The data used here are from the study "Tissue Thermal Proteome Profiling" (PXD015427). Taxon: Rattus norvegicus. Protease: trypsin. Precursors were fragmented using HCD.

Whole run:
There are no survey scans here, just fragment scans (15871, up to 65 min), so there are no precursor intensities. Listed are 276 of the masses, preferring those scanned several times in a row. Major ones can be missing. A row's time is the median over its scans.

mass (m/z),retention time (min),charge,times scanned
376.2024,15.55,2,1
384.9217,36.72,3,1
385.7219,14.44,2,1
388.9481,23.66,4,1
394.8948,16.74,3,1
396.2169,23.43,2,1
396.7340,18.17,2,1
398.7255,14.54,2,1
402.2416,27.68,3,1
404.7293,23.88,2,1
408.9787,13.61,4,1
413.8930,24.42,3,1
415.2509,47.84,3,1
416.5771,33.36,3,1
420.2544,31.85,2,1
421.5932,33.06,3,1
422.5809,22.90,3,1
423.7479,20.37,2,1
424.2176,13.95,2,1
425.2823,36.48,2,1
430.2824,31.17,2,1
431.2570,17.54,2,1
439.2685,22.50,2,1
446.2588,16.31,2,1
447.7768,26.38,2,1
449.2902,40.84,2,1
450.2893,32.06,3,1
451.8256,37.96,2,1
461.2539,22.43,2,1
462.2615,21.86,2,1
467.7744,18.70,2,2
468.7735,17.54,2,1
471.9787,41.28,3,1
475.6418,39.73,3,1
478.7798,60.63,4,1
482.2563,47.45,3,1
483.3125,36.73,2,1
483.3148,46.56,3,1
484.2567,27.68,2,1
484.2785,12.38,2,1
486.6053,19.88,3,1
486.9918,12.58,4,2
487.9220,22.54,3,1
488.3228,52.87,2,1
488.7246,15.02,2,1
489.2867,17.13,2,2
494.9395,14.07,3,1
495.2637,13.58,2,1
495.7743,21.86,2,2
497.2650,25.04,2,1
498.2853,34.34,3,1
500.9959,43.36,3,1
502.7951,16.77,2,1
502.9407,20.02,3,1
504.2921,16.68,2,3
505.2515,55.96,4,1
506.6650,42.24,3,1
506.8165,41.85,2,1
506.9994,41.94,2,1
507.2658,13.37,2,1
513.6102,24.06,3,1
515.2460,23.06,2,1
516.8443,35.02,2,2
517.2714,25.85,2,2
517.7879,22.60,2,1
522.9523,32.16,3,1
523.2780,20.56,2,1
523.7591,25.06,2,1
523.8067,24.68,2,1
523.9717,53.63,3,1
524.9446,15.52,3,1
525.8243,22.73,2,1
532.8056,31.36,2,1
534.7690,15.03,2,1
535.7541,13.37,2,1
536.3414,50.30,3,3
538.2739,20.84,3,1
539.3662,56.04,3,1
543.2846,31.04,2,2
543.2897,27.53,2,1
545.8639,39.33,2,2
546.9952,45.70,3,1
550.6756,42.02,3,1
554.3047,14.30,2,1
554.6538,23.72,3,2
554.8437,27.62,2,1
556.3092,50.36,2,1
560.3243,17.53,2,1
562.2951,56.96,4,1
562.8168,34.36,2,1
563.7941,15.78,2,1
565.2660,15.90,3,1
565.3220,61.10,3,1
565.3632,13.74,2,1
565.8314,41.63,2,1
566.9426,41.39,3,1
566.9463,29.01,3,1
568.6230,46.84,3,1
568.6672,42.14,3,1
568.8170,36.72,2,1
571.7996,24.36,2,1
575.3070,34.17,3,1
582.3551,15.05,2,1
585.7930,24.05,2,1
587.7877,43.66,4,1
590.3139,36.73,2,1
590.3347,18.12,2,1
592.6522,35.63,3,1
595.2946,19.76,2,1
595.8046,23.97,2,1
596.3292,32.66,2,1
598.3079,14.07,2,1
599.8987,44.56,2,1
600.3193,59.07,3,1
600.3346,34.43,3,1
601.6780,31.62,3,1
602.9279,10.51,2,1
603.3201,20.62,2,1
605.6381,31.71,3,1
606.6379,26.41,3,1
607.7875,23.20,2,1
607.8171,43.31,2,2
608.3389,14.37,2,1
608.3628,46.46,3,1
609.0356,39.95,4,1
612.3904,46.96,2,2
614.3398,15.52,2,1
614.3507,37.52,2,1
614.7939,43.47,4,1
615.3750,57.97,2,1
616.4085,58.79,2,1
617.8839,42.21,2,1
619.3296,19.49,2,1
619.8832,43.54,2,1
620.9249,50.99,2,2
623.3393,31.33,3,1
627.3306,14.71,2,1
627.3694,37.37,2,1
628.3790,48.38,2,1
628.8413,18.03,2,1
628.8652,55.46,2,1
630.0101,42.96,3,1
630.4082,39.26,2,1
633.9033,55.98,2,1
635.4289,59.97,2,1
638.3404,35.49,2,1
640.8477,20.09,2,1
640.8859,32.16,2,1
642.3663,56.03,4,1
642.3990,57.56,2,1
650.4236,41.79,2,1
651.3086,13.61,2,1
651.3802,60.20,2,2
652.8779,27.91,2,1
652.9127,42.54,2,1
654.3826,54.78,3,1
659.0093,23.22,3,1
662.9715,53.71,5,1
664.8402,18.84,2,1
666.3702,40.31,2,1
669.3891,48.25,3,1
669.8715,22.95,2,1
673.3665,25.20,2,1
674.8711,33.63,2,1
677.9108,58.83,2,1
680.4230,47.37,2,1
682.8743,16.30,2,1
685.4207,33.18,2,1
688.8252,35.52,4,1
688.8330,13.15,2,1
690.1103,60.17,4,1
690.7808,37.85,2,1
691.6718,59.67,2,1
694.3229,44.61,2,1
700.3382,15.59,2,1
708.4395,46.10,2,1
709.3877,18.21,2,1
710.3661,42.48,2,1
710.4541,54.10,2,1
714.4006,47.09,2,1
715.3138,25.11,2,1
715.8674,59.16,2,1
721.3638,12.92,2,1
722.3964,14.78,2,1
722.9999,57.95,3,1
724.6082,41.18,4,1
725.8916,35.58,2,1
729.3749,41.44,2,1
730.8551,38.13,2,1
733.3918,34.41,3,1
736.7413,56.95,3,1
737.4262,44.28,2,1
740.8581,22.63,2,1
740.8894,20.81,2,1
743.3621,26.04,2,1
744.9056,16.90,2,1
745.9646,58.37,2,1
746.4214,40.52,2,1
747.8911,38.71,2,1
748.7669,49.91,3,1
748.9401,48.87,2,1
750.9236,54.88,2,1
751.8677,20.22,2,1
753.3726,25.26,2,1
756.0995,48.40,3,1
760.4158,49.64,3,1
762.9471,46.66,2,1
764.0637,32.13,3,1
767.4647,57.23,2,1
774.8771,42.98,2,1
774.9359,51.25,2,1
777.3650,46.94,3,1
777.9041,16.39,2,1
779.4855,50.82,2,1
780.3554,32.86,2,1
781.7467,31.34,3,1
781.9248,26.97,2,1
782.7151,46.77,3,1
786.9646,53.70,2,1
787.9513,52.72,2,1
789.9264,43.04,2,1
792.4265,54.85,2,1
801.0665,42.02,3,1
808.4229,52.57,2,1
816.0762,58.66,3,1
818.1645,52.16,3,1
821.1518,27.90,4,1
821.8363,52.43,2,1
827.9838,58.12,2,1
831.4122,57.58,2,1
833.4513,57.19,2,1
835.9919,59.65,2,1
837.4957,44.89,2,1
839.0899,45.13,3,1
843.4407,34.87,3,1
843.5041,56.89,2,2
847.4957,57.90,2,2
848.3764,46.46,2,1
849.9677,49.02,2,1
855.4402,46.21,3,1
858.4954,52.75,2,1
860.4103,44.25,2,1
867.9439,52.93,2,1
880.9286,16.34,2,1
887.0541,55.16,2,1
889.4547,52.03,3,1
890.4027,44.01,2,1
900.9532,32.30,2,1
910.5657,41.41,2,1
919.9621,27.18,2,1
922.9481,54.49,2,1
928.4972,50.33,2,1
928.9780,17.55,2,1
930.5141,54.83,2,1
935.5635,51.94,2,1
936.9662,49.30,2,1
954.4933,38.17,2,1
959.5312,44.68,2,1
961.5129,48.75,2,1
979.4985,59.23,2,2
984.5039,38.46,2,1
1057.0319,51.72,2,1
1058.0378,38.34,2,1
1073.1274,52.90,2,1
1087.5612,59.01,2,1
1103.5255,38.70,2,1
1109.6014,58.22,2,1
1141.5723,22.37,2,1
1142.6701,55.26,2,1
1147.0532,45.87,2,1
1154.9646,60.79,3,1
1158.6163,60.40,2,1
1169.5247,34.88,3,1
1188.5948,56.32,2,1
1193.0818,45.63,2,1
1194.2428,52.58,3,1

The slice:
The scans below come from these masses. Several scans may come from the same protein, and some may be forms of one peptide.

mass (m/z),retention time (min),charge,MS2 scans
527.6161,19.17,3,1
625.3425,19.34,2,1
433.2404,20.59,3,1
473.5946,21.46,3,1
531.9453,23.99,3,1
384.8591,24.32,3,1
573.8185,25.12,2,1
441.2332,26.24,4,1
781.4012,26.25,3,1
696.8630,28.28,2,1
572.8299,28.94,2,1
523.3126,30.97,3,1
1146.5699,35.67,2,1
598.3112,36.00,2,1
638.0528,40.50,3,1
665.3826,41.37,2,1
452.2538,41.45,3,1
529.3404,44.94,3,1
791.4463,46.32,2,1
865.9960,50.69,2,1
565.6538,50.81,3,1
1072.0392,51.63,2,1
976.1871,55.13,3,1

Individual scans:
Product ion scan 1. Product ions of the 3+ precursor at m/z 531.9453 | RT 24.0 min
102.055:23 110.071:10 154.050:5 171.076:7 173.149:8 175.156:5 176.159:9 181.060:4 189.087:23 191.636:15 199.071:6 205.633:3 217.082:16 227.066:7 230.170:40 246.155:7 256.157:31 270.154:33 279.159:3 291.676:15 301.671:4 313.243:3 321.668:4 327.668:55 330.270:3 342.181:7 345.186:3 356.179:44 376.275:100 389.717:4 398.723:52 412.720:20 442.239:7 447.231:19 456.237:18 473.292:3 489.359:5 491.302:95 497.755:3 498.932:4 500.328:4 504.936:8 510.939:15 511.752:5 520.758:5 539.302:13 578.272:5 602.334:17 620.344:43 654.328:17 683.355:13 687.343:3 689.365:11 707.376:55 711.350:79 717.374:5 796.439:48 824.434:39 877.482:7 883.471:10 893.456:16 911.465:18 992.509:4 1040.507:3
Identified fragments: no assignments
Peptide call: not identified

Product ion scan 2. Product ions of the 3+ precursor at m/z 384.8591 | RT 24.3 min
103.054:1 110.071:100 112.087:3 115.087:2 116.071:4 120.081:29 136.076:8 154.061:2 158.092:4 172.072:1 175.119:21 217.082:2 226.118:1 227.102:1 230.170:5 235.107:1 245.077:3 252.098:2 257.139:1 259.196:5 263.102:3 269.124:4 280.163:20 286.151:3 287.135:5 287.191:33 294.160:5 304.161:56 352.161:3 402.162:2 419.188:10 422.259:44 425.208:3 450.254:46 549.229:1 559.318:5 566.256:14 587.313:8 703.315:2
Identified fragments: {"175.119": "y1 +R", "304.161": "y2 +E", "419.188": "y3 +D", "566.256": "y4 +F", "703.315": "y5 +H", "352.161": "y5(2+)", "235.107": "y5(3+)", "287.191": "b1 +(tmt)-G", "450.254": "b2 +Y", "587.313": "b3 +H", "294.160": "b3(2+)", "425.208": "b5(2+) +FD", "158.092": "y1-NH3", "286.151": "y2-H2O", "287.135": "y2-NH3", "402.162": "y3-NH3", "549.229": "y4-NH3", "259.196": "a1", "422.259": "a2", "559.318": "a3", "217.082": "internal-DE-CO", "245.077": "internal-DE", "263.102": "internal-FD", "110.071": "imm H", "112.087": "imm R-NH3", "120.081": "imm F", "136.076": "imm Y", "230.170": "intact tag"}
Peptide call: (tmt)-GYHFDER
Estimated confidence: 0.99
Other contenders: none found

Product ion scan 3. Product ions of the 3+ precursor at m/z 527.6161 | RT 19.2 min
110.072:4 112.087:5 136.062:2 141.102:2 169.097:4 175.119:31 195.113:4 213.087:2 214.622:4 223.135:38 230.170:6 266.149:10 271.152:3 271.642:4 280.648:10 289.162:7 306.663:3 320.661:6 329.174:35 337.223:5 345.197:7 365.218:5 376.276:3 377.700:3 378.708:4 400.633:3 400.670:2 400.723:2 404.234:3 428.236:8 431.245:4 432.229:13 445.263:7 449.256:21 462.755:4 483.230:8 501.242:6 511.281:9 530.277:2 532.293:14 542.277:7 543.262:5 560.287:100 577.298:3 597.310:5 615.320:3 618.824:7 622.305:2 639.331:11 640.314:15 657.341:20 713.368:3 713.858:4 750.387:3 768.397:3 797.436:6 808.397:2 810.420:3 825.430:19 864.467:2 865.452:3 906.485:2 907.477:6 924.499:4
Identified fragments: {"175.119": "y1 +R", "445.263": "y3 +NR", "223.135": "y3(2+)", "280.648": "y4(2+) +D", "329.174": "y5(2+) +P", "378.708": "y6(2+) +V", "462.755": "y8(2+) +PA", "511.281": "y9(2+) +P", "618.824": "y11(2+) +SQ", "345.197": "b1 +(tmt)-D", "432.229": "b2 +S", "560.287": "b3 +Q", "657.341": "b4 +P", "825.430": "b6 +PA", "924.499": "b7 +V", "428.236": "y3-NH3", "214.622": "y3-NH3(2+)", "271.642": "y4-H2O(2+)", "320.661": "y5-NH3(2+)", "810.420": "y7-NH3", "542.277": "b3-H2O", "543.262": "b3-NH3", "639.331": "b4-H2O", "640.314": "b4-NH3", "808.397": "b6-NH3", "906.485": "b7-H2O", "907.477": "b7-NH3", "404.234": "a2", "532.293": "a3", "797.436": "a6", "141.102": "internal-PA-CO", "169.097": "internal-PA", "195.113": "internal-PP", "213.087": "internal-PD", "266.149": "internal-PPA", "271.152": "internal-NR", "365.218": "internal-PPAV", "483.230": "internal-PDNR", "577.298": "internal-PPAVPD", "112.087": "imm R-NH3", "230.170": "intact tag"}
Peptide call: (tmt)-DSQPPAVPDNRR
Estimated confidence: 0.99
Other contenders: none found

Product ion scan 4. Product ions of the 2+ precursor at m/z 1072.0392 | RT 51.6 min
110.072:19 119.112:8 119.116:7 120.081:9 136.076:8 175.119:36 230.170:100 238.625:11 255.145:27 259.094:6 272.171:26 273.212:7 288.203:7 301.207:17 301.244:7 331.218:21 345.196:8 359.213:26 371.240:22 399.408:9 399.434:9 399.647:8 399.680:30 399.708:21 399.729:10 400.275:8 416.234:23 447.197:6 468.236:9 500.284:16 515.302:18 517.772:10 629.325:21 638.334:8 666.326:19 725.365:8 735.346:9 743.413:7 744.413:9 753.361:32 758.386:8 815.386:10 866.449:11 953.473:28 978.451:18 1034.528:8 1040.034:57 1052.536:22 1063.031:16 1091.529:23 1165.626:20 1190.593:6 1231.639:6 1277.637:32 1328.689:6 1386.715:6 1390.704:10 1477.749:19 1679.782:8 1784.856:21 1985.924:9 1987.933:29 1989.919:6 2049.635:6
Identified fragments: {"175.119": "y1 +R", "272.171": "y2 +P", "371.240": "y3 +V", "500.284": "y4 +E", "629.325": "y5 +E", "815.386": "y7 +GE", "978.451": "y8 +Y", "1091.529": "y9 +L", "1190.593": "y10 +V", "1277.637": "y11 +S", "1390.704": "y12 +I", "1477.749": "y13 +S", "1784.856": "y16 +GSY", "359.213": "b1 +(tmt)-E", "416.234": "b2 +G", "666.326": "b4 +SY", "753.361": "b5 +S", "866.449": "b6 +I", "953.473": "b7 +S", "1052.536": "b8 +V", "1165.626": "b9 +L", "1328.689": "b10 +Y", "255.145": "y2-NH3", "735.346": "b5-H2O", "1034.528": "b8-H2O", "331.218": "a1", "638.334": "a4", "725.365": "a5", "1063.031": "p-H2O(2+)", "259.094": "internal-EE", "136.076": "imm Y", "230.170": "intact tag"}
Peptide call: (tmt)-EGSYSISVLYGEEEVPR
Estimated confidence: 0.99
Other contenders: none found

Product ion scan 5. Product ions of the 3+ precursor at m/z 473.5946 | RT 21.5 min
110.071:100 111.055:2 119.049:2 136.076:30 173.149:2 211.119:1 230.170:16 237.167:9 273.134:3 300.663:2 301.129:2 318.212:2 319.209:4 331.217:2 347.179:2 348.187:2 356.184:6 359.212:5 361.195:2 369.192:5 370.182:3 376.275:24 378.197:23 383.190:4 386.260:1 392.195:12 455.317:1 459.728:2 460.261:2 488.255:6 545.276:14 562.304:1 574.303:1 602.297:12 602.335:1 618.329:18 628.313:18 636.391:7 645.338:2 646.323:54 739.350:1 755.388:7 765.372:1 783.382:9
Identified fragments: {"376.275": "y1 +K(tmt)", "237.167": "y2(2+) +P", "636.391": "y3 +Y", "359.212": "b1 +(tmt)-E", "488.255": "b2 +E", "545.276": "b3 +G", "646.323": "b4 +T", "783.382": "b5 +H", "392.195": "b5(2+)", "455.317": "y2-H2O", "628.313": "b4-H2O", "765.372": "b5-H2O", "383.190": "b5-H2O(2+)", "331.217": "a1", "460.261": "a2", "618.329": "a4", "755.388": "a5", "273.134": "internal-HY-CO", "301.129": "internal-HY", "110.071": "imm H", "136.076": "imm Y", "230.170": "intact tag"}
Peptide call: (tmt)-EEGTHYPK(tmt)
Estimated confidence: 0.99
Other contenders: none found

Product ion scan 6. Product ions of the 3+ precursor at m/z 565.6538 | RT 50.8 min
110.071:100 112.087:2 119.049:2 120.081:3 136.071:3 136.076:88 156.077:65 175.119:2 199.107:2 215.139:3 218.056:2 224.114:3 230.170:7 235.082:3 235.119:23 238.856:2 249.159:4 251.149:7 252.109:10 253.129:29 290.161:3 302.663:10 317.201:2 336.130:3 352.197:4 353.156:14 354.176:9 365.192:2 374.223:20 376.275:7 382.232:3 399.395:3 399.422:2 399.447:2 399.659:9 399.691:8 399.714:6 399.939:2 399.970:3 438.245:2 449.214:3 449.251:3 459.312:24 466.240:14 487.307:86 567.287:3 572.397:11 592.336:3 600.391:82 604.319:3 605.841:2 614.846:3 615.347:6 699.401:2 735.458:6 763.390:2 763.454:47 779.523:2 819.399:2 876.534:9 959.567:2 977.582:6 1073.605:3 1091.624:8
Identified fragments: {"156.077": "y1 +H", "253.129": "y2 +P", "354.176": "y3 +T", "604.319": "y5 +HI", "302.663": "y5(2+)", "317.201": "b1 +(tmt)-S", "374.223": "b2 +G", "487.307": "b3 +L", "600.391": "b4 +I", "763.454": "b5 +Y", "876.534": "b6 +L", "977.582": "b7 +T", "1091.624": "b8 +N", "614.846": "b9(2+) +H", "235.119": "y2-H2O", "449.251": "y4-H2O", "959.567": "b7-H2O", "605.841": "b9-H2O(2+)", "459.312": "a3", "572.397": "a4", "735.458": "a5", "199.107": "internal-TP", "215.139": "internal-LT", "224.114": "internal-NH-CO", "251.149": "internal-HI", "252.109": "internal-NH", "352.197": "internal-HIT", "353.156": "internal-TNH", "365.192": "internal-NHI", "466.240": "internal-LTNH", "110.071": "imm H", "136.076": "imm Y", "230.170": "intact tag"}
Peptide call: (tmt)-SGLIYLTNHITPH
Estimated confidence: 0.99
Other contenders: none found

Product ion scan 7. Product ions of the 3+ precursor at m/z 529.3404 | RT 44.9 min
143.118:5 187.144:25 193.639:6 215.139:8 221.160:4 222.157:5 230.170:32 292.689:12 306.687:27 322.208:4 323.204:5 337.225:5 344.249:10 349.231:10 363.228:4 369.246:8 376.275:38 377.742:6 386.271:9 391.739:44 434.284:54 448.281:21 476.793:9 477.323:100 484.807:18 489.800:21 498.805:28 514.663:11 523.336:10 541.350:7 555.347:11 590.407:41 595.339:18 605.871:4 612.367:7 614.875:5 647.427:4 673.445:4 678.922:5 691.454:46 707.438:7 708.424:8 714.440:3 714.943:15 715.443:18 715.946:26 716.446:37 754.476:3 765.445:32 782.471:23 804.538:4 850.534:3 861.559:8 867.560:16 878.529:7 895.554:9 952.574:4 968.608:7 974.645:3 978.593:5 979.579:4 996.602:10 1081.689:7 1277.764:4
Identified fragments: {"376.275": "y1 +K(tmt)", "477.323": "y2 +T", "590.407": "y3 +L", "691.454": "y4 +T", "804.538": "y5 +I", "861.559": "y6 +G", "974.645": "y7 +L", "386.271": "b1 +(tmt)-R", "193.639": "b1(2+)", "612.367": "b3 +PE", "306.687": "b3(2+)", "363.228": "b4(2+) +L", "782.471": "b5 +G", "391.739": "b5(2+)", "895.554": "b6 +I", "448.281": "b6(2+)", "996.602": "b7 +T", "498.805": "b7(2+)", "555.347": "b8(2+) +L", "605.871": "b9(2+) +T", "673.445": "y4-H2O", "337.225": "y4-H2O(2+)", "595.339": "b3-NH3", "707.438": "b4-H2O", "708.424": "b4-NH3", "765.445": "b5-NH3", "878.529": "b6-NH3", "978.593": "b7-H2O", "979.579": "b7-NH3", "489.800": "b7-H2O(2+)", "754.476": "a5", "867.560": "a6", "968.608": "a7", "523.336": "p-H2O(3+)", "187.144": "internal-IT-CO", "215.139": "internal-IT", "230.170": "intact tag"}
Peptide call: (tmt)-RPELGITLTK(tmt)
Estimated confidence: 0.99
Other contenders: none found

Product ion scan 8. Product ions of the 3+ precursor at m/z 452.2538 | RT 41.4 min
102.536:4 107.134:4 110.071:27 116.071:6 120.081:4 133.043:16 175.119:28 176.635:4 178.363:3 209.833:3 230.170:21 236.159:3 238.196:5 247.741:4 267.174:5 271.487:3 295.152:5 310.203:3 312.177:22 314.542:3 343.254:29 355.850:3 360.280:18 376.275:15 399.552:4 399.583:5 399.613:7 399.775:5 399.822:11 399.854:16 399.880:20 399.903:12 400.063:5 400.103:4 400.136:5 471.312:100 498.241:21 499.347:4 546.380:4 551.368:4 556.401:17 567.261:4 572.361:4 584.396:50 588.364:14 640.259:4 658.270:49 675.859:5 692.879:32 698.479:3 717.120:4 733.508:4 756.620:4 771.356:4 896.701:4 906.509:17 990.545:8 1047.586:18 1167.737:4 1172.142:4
Identified fragments: {"175.119": "y1 +R", "312.177": "y2 +H", "498.241": "y4 +GE", "658.270": "y5 +C(cam)", "771.356": "y6 +L", "343.254": "b1 +(tmt)-L", "471.312": "b2 +Q", "584.396": "b3 +L", "295.152": "y2-NH3", "640.259": "y5-H2O", "556.401": "a3", "110.071": "imm H", "133.043": "imm C(cam)", "230.170": "intact tag"}
Peptide call: (tmt)-LQLLC(cam)GEHR
Estimated confidence: 0.99
Other contenders: none found

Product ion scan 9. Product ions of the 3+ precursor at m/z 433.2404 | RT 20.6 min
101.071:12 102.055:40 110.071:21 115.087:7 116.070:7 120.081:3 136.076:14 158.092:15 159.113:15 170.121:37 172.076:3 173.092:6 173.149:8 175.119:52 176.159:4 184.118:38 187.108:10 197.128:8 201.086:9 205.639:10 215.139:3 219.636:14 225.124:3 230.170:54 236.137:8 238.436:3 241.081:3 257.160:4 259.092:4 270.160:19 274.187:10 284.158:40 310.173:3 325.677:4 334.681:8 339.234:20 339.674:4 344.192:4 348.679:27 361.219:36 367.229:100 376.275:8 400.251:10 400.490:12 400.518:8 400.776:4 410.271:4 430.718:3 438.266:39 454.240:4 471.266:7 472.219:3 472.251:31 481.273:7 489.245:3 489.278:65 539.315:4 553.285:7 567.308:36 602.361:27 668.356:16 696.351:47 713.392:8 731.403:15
Identified fragments: {"175.119": "y1 +R", "274.187": "y2 +V", "361.219": "y3 +S", "489.278": "y4 +Q", "602.361": "y5 +L", "731.403": "y6 +E", "367.229": "b1 +(tmt)-H", "184.118": "b1(2+)", "438.266": "b2 +A", "219.636": "b2(2+)", "567.308": "b3 +E", "284.158": "b3(2+)", "696.351": "b4 +E", "348.679": "b4(2+)", "158.092": "y1-NH3", "257.160": "y2-NH3", "344.192": "y3-NH3", "471.266": "y4-H2O", "472.251": "y4-NH3", "236.137": "y4-H2O(2+)", "713.392": "y6-H2O", "339.674": "b4-H2O(2+)", "339.234": "a1", "410.271": "a2", "539.315": "a3", "668.356": "a4", "159.113": "internal-SV-CO", "173.092": "internal-AE-CO", "187.108": "internal-SV", "201.086": "internal-AE", "241.081": "internal-EE-H2O", "259.092": "internal-EE", "101.071": "imm Q", "102.055": "imm E", "110.071": "imm H", "230.170": "intact tag"}
Peptide call: (tmt)-HAEELQSVR
Estimated confidence: 0.99
Other contenders: none found

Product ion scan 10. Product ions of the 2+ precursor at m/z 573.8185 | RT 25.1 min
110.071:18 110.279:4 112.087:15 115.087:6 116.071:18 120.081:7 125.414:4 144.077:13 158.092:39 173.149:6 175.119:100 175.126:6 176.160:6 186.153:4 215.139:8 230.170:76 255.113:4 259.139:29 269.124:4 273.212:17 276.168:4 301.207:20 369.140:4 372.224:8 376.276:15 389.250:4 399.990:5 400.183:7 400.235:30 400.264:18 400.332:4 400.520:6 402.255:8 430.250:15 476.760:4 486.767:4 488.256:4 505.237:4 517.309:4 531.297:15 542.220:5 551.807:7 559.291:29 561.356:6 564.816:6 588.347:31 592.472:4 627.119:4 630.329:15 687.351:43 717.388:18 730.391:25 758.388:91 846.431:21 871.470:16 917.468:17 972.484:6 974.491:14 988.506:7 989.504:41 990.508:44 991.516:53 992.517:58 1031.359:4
Identified fragments: {"175.119": "y1 +R", "276.168": "y2 +T", "389.250": "y3 +L", "517.309": "y5 +GA", "588.347": "y6 +A", "717.388": "y7 +E", "846.431": "y8 +E", "301.207": "b1 +(tmt)-A", "430.250": "b2 +E", "559.291": "b3 +E", "630.329": "b4 +A", "687.351": "b5 +G", "758.388": "b6 +A", "871.470": "b7 +L", "158.092": "y1-NH3", "259.139": "y2-NH3", "372.224": "y3-NH3", "273.212": "a1", "402.255": "a2", "531.297": "a3", "730.391": "a6", "564.816": "p-H2O(2+)", "215.139": "internal-LT", "112.087": "imm R-NH3", "230.170": "intact tag"}
Peptide call: (tmt)-AEEAGALTR
Estimated confidence: 0.99
Other contenders: none found

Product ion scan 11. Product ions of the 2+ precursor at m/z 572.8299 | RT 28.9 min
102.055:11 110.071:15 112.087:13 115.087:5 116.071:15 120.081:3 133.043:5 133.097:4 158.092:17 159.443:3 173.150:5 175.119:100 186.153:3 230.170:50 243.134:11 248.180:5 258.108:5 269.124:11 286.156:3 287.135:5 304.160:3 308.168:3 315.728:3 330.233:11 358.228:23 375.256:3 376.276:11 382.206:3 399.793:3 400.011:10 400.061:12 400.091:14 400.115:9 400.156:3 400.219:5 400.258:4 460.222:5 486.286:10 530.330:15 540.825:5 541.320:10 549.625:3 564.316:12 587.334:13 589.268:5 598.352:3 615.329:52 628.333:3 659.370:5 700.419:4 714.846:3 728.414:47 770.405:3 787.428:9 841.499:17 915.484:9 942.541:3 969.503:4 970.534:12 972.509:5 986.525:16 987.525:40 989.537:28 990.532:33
Identified fragments: {"175.119": "y1 +R", "304.160": "y2 +E", "530.330": "y4 +LL", "659.370": "y5 +E", "787.428": "y6 +Q", "358.228": "b1 +(tmt)-Q", "486.286": "b2 +Q", "615.329": "b3 +E", "728.414": "b4 +L", "841.499": "b5 +L", "970.534": "b6 +E", "158.092": "y1-NH3", "287.135": "y2-NH3", "400.219": "y3-NH3", "770.405": "y6-NH3", "330.233": "a1", "587.334": "a3", "700.419": "a4", "942.541": "a6", "564.316": "p-NH3(2+)", "243.134": "internal-EL", "258.108": "internal-QE", "102.055": "imm E", "112.087": "imm R-NH3", "230.170": "intact tag"}
Peptide call: (tmt)-QQELLER
Estimated confidence: 0.99
Other contenders: none found

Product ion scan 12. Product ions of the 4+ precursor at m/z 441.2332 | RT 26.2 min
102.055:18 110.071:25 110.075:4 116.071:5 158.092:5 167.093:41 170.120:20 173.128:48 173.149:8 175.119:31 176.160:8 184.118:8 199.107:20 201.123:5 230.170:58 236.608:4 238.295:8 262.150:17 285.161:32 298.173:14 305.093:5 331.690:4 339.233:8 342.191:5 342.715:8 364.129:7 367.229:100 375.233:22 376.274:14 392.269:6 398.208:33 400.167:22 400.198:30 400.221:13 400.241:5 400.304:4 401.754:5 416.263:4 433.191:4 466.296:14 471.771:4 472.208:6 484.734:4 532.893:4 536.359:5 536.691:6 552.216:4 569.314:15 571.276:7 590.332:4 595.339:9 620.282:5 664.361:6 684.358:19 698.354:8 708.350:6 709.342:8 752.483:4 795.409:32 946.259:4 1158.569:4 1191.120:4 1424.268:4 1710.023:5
Identified fragments: no assignments
Peptide call: unassigned

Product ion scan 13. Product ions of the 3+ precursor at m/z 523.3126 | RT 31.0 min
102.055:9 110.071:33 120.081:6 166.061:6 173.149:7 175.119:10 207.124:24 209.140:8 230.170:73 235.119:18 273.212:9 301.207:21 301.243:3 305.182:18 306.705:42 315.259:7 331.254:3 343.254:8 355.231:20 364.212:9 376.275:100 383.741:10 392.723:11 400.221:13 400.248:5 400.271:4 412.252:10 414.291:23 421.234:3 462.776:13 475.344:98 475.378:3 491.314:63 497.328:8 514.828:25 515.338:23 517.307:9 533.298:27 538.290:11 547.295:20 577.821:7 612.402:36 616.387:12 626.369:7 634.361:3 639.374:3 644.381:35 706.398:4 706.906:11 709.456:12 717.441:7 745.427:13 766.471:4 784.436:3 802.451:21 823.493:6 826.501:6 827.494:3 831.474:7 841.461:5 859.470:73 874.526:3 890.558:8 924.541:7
Identified fragments: {"376.275": "y1 +K(tmt)", "475.344": "y2 +V", "612.402": "y3 +H", "306.705": "y3(2+)", "709.456": "y4 +P", "355.231": "y4(2+)", "766.471": "y5 +G", "383.741": "y5(2+)", "823.493": "y6 +G", "412.252": "y6(2+)", "924.541": "y7 +T", "462.776": "y7(2+)", "577.821": "y9(2+) +TQ(deam)", "634.361": "y10(2+) +L", "301.207": "b1 +(tmt)-A", "414.291": "b2 +L", "515.338": "b3 +T", "644.381": "b4 +Q(deam)", "745.427": "b5 +T", "802.451": "b6 +G", "859.470": "b7 +G", "547.295": "b9(2+) +PH", "497.328": "b3-H2O", "626.369": "b4-H2O", "784.436": "b6-H2O", "841.461": "b7-H2O", "538.290": "b9-H2O(2+)", "273.212": "a1", "616.387": "a4", "831.474": "a7", "517.307": "p-H2O(3+)", "207.124": "internal-PH-CO", "235.119": "internal-PH", "110.071": "imm H", "230.170": "intact tag"}
Peptide call: (tmt)-ALTQ(deam)TGGPHVK(tmt)
Estimated confidence: 0.99
Other contenders: none found

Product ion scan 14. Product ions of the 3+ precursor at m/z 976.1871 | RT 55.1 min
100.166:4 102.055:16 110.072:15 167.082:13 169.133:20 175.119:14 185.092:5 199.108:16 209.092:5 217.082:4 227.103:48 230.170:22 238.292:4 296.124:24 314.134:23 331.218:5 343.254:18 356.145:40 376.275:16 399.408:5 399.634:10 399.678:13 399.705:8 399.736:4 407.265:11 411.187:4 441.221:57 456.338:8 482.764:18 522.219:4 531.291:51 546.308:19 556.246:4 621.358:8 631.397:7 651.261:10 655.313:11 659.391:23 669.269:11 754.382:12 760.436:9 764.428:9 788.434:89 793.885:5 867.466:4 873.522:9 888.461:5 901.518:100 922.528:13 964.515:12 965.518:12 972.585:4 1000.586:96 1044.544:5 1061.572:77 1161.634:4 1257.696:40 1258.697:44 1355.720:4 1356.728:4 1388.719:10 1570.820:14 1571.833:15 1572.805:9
Identified fragments: {"175.119": "y1 +R", "441.221": "y3 +HE", "556.246": "y4 +D", "655.313": "y5 +V", "754.382": "y6 +V", "867.466": "y7 +L", "964.515": "y8 +P", "482.764": "y8(2+)", "1061.572": "y9 +P", "531.291": "y9(2+)", "1257.696": "y11 +PV", "1570.820": "y14 +PSE", "331.218": "b1 +(tmt)-T", "546.308": "b3 +TN", "659.391": "b4 +L", "788.434": "b5 +E", "901.518": "b6 +L", "1000.586": "b7 +V", "1355.720": "b10 +PEE", "1044.544": "y9-NH3", "631.397": "a4", "760.436": "a5", "873.522": "a6", "972.585": "a7", "167.082": "internal-PS-H2O", "185.092": "internal-PS", "199.108": "internal-PE-CO", "209.092": "internal-PE-H2O", "217.082": "internal-SE", "227.103": "internal-PE", "296.124": "internal-EPS-H2O", "314.134": "internal-EPS", "356.145": "internal-PEE", "407.265": "internal-VPPL", "411.187": "internal-PSEP", "621.358": "internal-PPLVVD", "669.269": "internal-PEEPSE", "102.055": "imm E", "110.072": "imm H", "230.170": "intact tag", "965.518": "y8 iso1", "1258.697": "y11 iso1", "1356.728": "b10 iso1", "1571.833": "y14 iso1"}
Peptide call: (tmt)-TTNLELVPEEPSEPVPPLVVDHER picked at isotope +1
Estimated confidence: 0.99
Other contenders: none found

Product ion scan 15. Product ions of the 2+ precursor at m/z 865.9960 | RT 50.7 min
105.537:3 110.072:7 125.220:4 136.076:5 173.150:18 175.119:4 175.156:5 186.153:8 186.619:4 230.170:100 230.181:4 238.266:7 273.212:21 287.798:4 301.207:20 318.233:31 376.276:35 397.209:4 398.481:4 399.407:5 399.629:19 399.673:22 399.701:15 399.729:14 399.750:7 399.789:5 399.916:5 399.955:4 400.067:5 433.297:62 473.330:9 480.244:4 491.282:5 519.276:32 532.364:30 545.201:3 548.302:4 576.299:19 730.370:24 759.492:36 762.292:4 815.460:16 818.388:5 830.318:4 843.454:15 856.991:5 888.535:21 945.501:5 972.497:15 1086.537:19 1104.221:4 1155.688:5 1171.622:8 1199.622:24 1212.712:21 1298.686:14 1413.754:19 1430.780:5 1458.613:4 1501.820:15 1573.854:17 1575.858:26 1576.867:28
Identified fragments: {"376.276": "y1 +K(tmt)", "433.297": "y2 +G", "532.364": "y3 +V", "759.492": "y6 +GGI", "888.535": "y7 +E", "1155.688": "y10 +PGL", "1212.712": "y11 +G", "1430.780": "y12 +W(diox)", "301.207": "b1 +(tmt)-A", "519.276": "b2 +W(diox)", "576.299": "b3 +G", "730.370": "b5 +PG", "843.454": "b6 +L", "972.497": "b7 +E", "1086.537": "b9 +GG", "1199.622": "b10 +I", "1298.686": "b11 +V", "1413.754": "y12-NH3", "273.212": "a1", "491.282": "a2", "548.302": "a3", "815.460": "a6", "1171.622": "a10", "856.991": "p-H2O(2+)", "397.209": "internal-PGLE", "230.170": "intact tag"}
Peptide call: (tmt)-AW(diox)GPGLEGGIVGK(tmt)
Estimated confidence: 0.90
Other contenders: none found

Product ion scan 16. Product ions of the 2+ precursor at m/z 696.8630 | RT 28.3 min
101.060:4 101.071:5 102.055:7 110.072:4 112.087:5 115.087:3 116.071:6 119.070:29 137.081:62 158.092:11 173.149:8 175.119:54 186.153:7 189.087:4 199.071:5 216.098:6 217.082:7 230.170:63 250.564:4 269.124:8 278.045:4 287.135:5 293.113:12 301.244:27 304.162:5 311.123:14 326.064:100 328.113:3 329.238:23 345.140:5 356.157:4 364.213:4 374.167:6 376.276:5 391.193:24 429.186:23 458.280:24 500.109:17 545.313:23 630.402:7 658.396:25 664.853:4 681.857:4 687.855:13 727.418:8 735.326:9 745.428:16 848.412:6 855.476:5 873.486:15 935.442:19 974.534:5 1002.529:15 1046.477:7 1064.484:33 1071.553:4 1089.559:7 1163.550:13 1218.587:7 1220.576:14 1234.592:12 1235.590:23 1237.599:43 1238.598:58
Identified fragments: {"175.119": "y1 +R", "304.162": "y2 +E", "391.193": "y3 +S", "735.326": "y6 +SQE", "848.412": "y7 +L", "935.442": "y8 +S", "1064.484": "y9 +E", "329.238": "b1 +(tmt)-V", "458.280": "b2 +E", "545.313": "b3 +S", "658.396": "b4 +L", "745.428": "b5 +S", "873.486": "b6 +Q", "1002.529": "b7 +E", "1089.559": "b8 +S", "158.092": "y1-NH3", "287.135": "y2-NH3", "374.167": "y3-NH3", "1046.477": "y9-H2O", "727.418": "b5-H2O", "855.476": "b6-H2O", "1071.553": "b8-H2O", "301.244": "a1", "630.402": "a4", "974.534": "a7", "687.855": "p-H2O(2+)", "345.140": "internal-SQE", "101.071": "imm Q", "102.055": "imm E", "112.087": "imm R-NH3", "230.170": "intact tag"}
Peptide call: (tmt)-VESLSQESER
Estimated confidence: 0.99
Other contenders: none found

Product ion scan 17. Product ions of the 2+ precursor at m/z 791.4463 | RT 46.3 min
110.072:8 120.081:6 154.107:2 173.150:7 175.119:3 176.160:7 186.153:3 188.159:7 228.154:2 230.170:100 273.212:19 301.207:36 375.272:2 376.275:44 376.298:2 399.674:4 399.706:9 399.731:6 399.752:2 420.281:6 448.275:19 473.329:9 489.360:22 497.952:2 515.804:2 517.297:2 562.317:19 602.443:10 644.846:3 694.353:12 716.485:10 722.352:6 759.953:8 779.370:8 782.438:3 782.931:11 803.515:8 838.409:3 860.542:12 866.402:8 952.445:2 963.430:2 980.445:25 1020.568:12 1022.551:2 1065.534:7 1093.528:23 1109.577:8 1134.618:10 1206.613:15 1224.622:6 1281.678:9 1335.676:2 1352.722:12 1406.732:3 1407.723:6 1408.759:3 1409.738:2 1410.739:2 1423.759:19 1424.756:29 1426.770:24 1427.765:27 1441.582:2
Identified fragments: {"376.275": "y1 +K(tmt)", "489.360": "y2 +L", "602.443": "y3 +L", "716.485": "y4 +N", "803.515": "y5 +S", "860.542": "y6 +G", "1020.568": "y7 +C(cam)", "1134.618": "y8 +N", "1281.678": "y9 +F", "301.207": "b1 +(tmt)-A", "448.275": "b2 +F", "562.317": "b3 +N", "722.352": "b4 +C(cam)", "779.370": "b5 +G", "866.402": "b6 +S", "980.445": "b7 +N", "1093.528": "b8 +L", "1206.613": "b9 +L", "273.212": "a1", "420.281": "a2", "694.353": "a4", "838.409": "a6", "952.445": "a7", "1065.534": "a8", "782.438": "p-H2O(2+)", "782.931": "p-NH3(2+)", "120.081": "imm F", "230.170": "intact tag"}
Peptide call: (tmt)-AFNC(cam)GSNLLK(tmt)
Estimated confidence: 0.99
Other contenders: none found

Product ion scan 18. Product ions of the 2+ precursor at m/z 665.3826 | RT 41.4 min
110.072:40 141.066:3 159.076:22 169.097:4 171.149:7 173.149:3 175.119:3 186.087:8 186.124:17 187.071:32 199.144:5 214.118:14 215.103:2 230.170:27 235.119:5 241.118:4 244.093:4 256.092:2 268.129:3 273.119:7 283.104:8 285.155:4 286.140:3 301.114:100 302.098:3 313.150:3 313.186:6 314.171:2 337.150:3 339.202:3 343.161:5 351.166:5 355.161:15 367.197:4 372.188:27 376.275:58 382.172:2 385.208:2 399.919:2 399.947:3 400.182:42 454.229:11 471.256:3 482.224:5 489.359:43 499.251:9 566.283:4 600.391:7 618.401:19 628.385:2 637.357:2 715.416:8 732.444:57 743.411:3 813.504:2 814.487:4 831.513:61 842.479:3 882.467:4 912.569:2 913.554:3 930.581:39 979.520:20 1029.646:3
Identified fragments: {"376.275": "y1 +K(tmt)", "489.359": "y2 +L", "618.401": "y3 +E", "732.444": "y4 +N", "831.513": "y5 +V", "930.581": "y6 +V", "1029.646": "y7 +V", "187.071": "b2 +DA", "301.114": "b3 +N", "400.182": "b4 +V", "499.251": "b5 +V", "600.391": "y3-H2O", "715.416": "y4-NH3", "813.504": "y5-H2O", "814.487": "y5-NH3", "912.569": "y6-H2O", "913.554": "y6-NH3", "283.104": "b3-H2O", "382.172": "b4-H2O", "482.224": "b5-NH3", "159.076": "a2", "273.119": "a3", "372.188": "a4", "471.256": "a5", "171.149": "internal-VV-CO", "186.087": "internal-AN", "186.124": "internal-NV-CO", "199.144": "internal-VV", "214.118": "internal-NV", "244.093": "internal-NE", "285.155": "internal-ANV", "313.186": "internal-NVV", "343.161": "internal-VNE", "230.170": "intact tag"}
Peptide call: DANVVVNELK(tmt)
Estimated confidence: 0.99
Other contenders: none found

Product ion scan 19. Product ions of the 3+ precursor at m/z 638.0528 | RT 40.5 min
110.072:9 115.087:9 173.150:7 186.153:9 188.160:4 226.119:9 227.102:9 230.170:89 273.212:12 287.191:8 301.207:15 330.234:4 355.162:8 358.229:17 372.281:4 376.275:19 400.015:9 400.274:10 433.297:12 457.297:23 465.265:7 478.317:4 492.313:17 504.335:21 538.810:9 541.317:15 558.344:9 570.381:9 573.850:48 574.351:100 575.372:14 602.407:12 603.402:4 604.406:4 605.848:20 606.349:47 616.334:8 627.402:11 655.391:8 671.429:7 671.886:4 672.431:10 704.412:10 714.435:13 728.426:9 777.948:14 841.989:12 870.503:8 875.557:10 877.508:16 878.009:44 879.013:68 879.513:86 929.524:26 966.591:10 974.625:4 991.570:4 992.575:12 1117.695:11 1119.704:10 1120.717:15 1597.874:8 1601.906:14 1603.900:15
Identified fragments: {"376.275": "y1 +K(tmt)", "433.297": "y2 +G", "504.335": "y3 +A", "575.372": "y4 +A", "704.412": "y5 +E", "929.524": "y7 +PQ", "465.265": "y7(2+)", "671.886": "y11(2+)", "728.426": "y12(2+) +L", "287.191": "b1 +(tmt)-G", "358.229": "b2 +A", "457.297": "b3 +V", "570.381": "b4 +L", "627.402": "b5 +G", "714.435": "b6 +S", "492.313": "b8(2+) +LR", "558.344": "y4-NH3", "966.591": "b8-NH3", "330.234": "a2", "355.162": "internal-PQE", "230.170": "intact tag"}
Peptide call: (tmt)-GAVLGSLRPQEAAGK(tmt)
Estimated confidence: 0.99
Other contenders: none found

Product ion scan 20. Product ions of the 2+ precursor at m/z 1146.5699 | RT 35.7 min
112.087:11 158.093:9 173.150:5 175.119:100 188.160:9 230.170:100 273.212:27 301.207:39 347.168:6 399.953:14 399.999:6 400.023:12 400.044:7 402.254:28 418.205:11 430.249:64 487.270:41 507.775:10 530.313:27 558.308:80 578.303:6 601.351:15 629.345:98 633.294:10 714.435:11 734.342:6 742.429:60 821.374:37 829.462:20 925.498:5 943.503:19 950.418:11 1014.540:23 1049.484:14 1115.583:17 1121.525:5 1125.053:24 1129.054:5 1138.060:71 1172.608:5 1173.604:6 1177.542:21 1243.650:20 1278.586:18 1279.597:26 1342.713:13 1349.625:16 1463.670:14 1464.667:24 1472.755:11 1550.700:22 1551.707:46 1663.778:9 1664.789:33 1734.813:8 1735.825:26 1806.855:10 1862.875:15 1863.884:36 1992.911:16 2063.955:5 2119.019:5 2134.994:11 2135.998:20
Identified fragments: {"175.119": "y1 +R", "347.168": "y3 +GD", "418.205": "y4 +A", "633.294": "y6 +SQ", "734.342": "y7 +T", "821.374": "y8 +S", "950.418": "y9 +E", "1049.484": "y10 +V", "1177.542": "y12 +GA", "1278.586": "y13 +T", "1349.625": "y14 +A", "1463.670": "y15 +N", "1550.700": "y16 +S", "1663.778": "y17 +L", "1734.813": "y18 +A", "1862.875": "y20 +GA", "301.207": "b1 +(tmt)-A", "430.249": "b2 +E", "487.270": "b3 +G", "558.308": "b4 +A", "629.345": "b5 +A", "742.429": "b6 +L", "829.462": "b7 +S", "943.503": "b8 +N", "1014.540": "b9 +A", "1115.583": "b10 +T", "1172.608": "b11 +G", "1243.650": "b12 +A", "1342.713": "b13 +V", "158.093": "y1-NH3", "925.498": "b8-H2O", "273.212": "a1", "402.254": "a2", "530.313": "a4", "601.351": "a5", "714.435": "a6", "1138.060": "p-NH3(2+)", "112.087": "imm R-NH3", "230.170": "intact tag", "1173.604": "b11 iso1", "1279.597": "y13 iso1"}
Peptide call: (tmt)-AEGAALSNATGAVESTSQAGDR
Estimated confidence: 0.99
Other contenders: none found

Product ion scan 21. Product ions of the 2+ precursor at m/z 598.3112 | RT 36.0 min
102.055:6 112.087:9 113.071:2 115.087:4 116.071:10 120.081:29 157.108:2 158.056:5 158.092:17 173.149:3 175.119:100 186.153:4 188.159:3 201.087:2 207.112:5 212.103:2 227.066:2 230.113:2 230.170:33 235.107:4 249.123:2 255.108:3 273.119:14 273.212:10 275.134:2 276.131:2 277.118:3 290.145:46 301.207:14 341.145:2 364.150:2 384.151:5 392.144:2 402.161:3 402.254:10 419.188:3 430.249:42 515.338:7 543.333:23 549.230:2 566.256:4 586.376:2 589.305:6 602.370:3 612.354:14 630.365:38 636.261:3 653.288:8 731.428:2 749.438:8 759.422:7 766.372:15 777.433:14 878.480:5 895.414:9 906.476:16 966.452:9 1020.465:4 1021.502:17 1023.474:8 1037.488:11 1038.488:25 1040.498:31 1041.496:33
Identified fragments: {"175.119": "y1 +R", "290.145": "y2 +D", "419.188": "y3 +E", "566.256": "y4 +F", "653.288": "y5 +S", "766.372": "y6 +I", "895.414": "y7 +E", "301.207": "b1 +(tmt)-A", "430.249": "b2 +E", "543.333": "b3 +I", "630.365": "b4 +S", "777.433": "b5 +F", "906.476": "b6 +E", "1021.502": "b7 +D", "157.108": "y1-H2O", "158.092": "y1-NH3", "273.119": "y2-NH3", "402.161": "y3-NH3", "549.230": "y4-NH3", "636.261": "y5-NH3", "612.354": "b4-H2O", "759.422": "b5-H2O", "273.212": "a1", "402.254": "a2", "515.338": "a3", "602.370": "a4", "749.438": "a5", "878.480": "a6", "589.305": "p-H2O(2+)", "207.112": "internal-SF-CO", "235.107": "internal-SF", "249.123": "internal-FE-CO", "277.118": "internal-FE", "364.150": "internal-SFE", "392.144": "internal-FED", "102.055": "imm E", "112.087": "imm R-NH3", "120.081": "imm F", "230.170": "intact tag"}
Peptide call: (tmt)-AEISFEDR
Estimated confidence: 0.99
Other contenders: none found

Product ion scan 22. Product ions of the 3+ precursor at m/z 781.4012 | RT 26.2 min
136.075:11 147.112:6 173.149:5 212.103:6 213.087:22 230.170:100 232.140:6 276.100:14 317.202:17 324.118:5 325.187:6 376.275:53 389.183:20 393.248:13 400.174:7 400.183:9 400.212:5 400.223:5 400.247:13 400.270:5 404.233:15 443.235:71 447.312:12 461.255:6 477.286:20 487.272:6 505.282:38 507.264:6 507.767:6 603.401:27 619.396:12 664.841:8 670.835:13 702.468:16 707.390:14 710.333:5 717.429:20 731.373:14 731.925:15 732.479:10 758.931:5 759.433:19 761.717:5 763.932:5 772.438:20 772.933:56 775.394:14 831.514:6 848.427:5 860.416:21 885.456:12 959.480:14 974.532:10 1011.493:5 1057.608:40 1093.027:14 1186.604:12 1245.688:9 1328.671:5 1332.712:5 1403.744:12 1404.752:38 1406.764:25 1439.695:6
Identified fragments: {"376.275": "y1 +K(tmt)", "447.312": "y2 +A", "619.396": "y4 +AT", "974.532": "y7 +PEE", "1328.671": "y10 +PPC(cam)", "664.841": "y10(2+)", "885.456": "b6", "443.235": "b6(2+)", "507.264": "b7(2+) +Q", "1439.695": "y11-NH3", "775.394": "p-NH3(3+)", "230.170": "intact tag", "507.767": "b7(2+) iso1"}
Peptide call: (tmt)-ASERPDQPPC(cam)PEEATAK(tmt) picked at isotope +1
Estimated confidence: 0.75
Other contenders: none found

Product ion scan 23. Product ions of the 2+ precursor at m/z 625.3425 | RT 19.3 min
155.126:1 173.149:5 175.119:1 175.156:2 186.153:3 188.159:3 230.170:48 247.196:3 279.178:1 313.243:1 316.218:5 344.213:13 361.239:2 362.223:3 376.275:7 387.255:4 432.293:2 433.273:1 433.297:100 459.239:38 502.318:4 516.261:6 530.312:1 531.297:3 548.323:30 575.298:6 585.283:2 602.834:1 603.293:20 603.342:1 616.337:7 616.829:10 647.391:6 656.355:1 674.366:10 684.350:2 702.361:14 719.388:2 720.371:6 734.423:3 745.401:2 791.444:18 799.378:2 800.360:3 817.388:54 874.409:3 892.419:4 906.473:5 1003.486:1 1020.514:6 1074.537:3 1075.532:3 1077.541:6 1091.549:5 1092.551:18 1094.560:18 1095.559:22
Identified fragments: {"376.275": "y1 +K(tmt)", "433.297": "y2 +G", "548.323": "y3 +N(deam)", "647.391": "y4 +V", "734.423": "y5 +S", "791.444": "y6 +G", "906.473": "y7 +D", "344.213": "b1 +(tmt)-N", "459.239": "b2 +D", "516.261": "b3 +G", "603.293": "b4 +S", "702.361": "b5 +V", "817.388": "b6 +N(deam)", "874.409": "b7 +G", "530.312": "y3-H2O", "531.297": "y3-NH3", "585.283": "b4-H2O", "684.350": "b5-H2O", "799.378": "b6-H2O", "800.360": "b6-NH3", "316.218": "a1", "575.298": "a4", "674.366": "a5", "616.337": "p-H2O(2+)", "616.829": "p-NH3(2+)", "230.170": "intact tag"}
Peptide call: (tmt)-NDGSVN(deam)GK(tmt)
Estimated confidence: 0.99
Other contenders: none found

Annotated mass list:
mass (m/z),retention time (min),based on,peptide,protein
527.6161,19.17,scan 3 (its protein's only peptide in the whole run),(tmt)-DSQPPAVPDNRR,Pcm1 (rests on one peptide)
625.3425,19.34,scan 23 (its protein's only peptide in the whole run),(tmt)-NDGSVN(deam)GK(tmt),Tbcb (rests on one peptide)
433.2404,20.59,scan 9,(tmt)-HAEELQSVR,Pcnt
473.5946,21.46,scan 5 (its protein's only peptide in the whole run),(tmt)-EEGTHYPK(tmt),Mnda (rests on one peptide)
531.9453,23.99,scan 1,no label,-
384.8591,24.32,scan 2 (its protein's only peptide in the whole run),(tmt)-GYHFDER,Entpd2 (rests on one peptide)
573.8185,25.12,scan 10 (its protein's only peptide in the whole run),(tmt)-AEEAGALTR,Bop1 (rests on one peptide)
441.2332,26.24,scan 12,no label,-
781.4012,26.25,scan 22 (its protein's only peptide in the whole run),(tmt)-ASERPDQPPC(cam)PEEATAK(tmt) picked at isotope +1 (uncertain),"Mnda, if the peptide is right (rests on one peptide)"
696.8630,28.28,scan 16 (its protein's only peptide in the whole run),(tmt)-VESLSQESER,Chmp7 (rests on one peptide)
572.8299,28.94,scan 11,(tmt)-QQELLER,Pcnt
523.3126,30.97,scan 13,(tmt)-ALTQ(deam)TGGPHVK(tmt),Flna
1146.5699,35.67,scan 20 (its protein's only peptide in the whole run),(tmt)-AEGAALSNATGAVESTSQAGDR,Pacsin1 (rests on one peptide)
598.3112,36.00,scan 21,(tmt)-AEISFEDR,Flna
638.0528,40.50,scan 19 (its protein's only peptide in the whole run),(tmt)-GAVLGSLRPQEAAGK(tmt),Rbm19 (rests on one peptide)
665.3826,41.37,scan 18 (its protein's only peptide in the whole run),DANVVVNELK(tmt),Acss1 (rests on one peptide)
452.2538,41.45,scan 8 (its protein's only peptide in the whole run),(tmt)-LQLLC(cam)GEHR,Mtx1 (rests on one peptide)
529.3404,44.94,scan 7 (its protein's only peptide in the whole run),(tmt)-RPELGITLTK(tmt),Gyg1 (rests on one peptide)
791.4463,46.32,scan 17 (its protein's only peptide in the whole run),(tmt)-AFNC(cam)GSNLLK(tmt),RCG60087 (A6HS13) (rests on one peptide)
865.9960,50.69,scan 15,(tmt)-AW(diox)GPGLEGGIVGK(tmt),Flna
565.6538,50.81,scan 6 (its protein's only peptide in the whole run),(tmt)-SGLIYLTNHITPH,Ikzf1 (rests on one peptide)
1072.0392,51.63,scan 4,(tmt)-EGSYSISVLYGEEEVPR,Flna
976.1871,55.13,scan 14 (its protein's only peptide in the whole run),(tmt)-TTNLELVPEEPSEPVPPLVVDHER picked at isotope +1,Atad2b (rests on one peptide)

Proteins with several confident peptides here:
- Scans 4, 13, 15 and 21: 4 peptides of Filamin A (Flna, A0A8I5ZV49). These scans cover residues 581-593, 1284-1294, 1516-1532 and 2281-2288 of its 2647 residues.
- Scans 9 and 11: 2 peptides of Pericentrin (Pcnt, A0ABK0LT86). These scans cover residues 776-784 and 1088-1094 of its 2921 residues.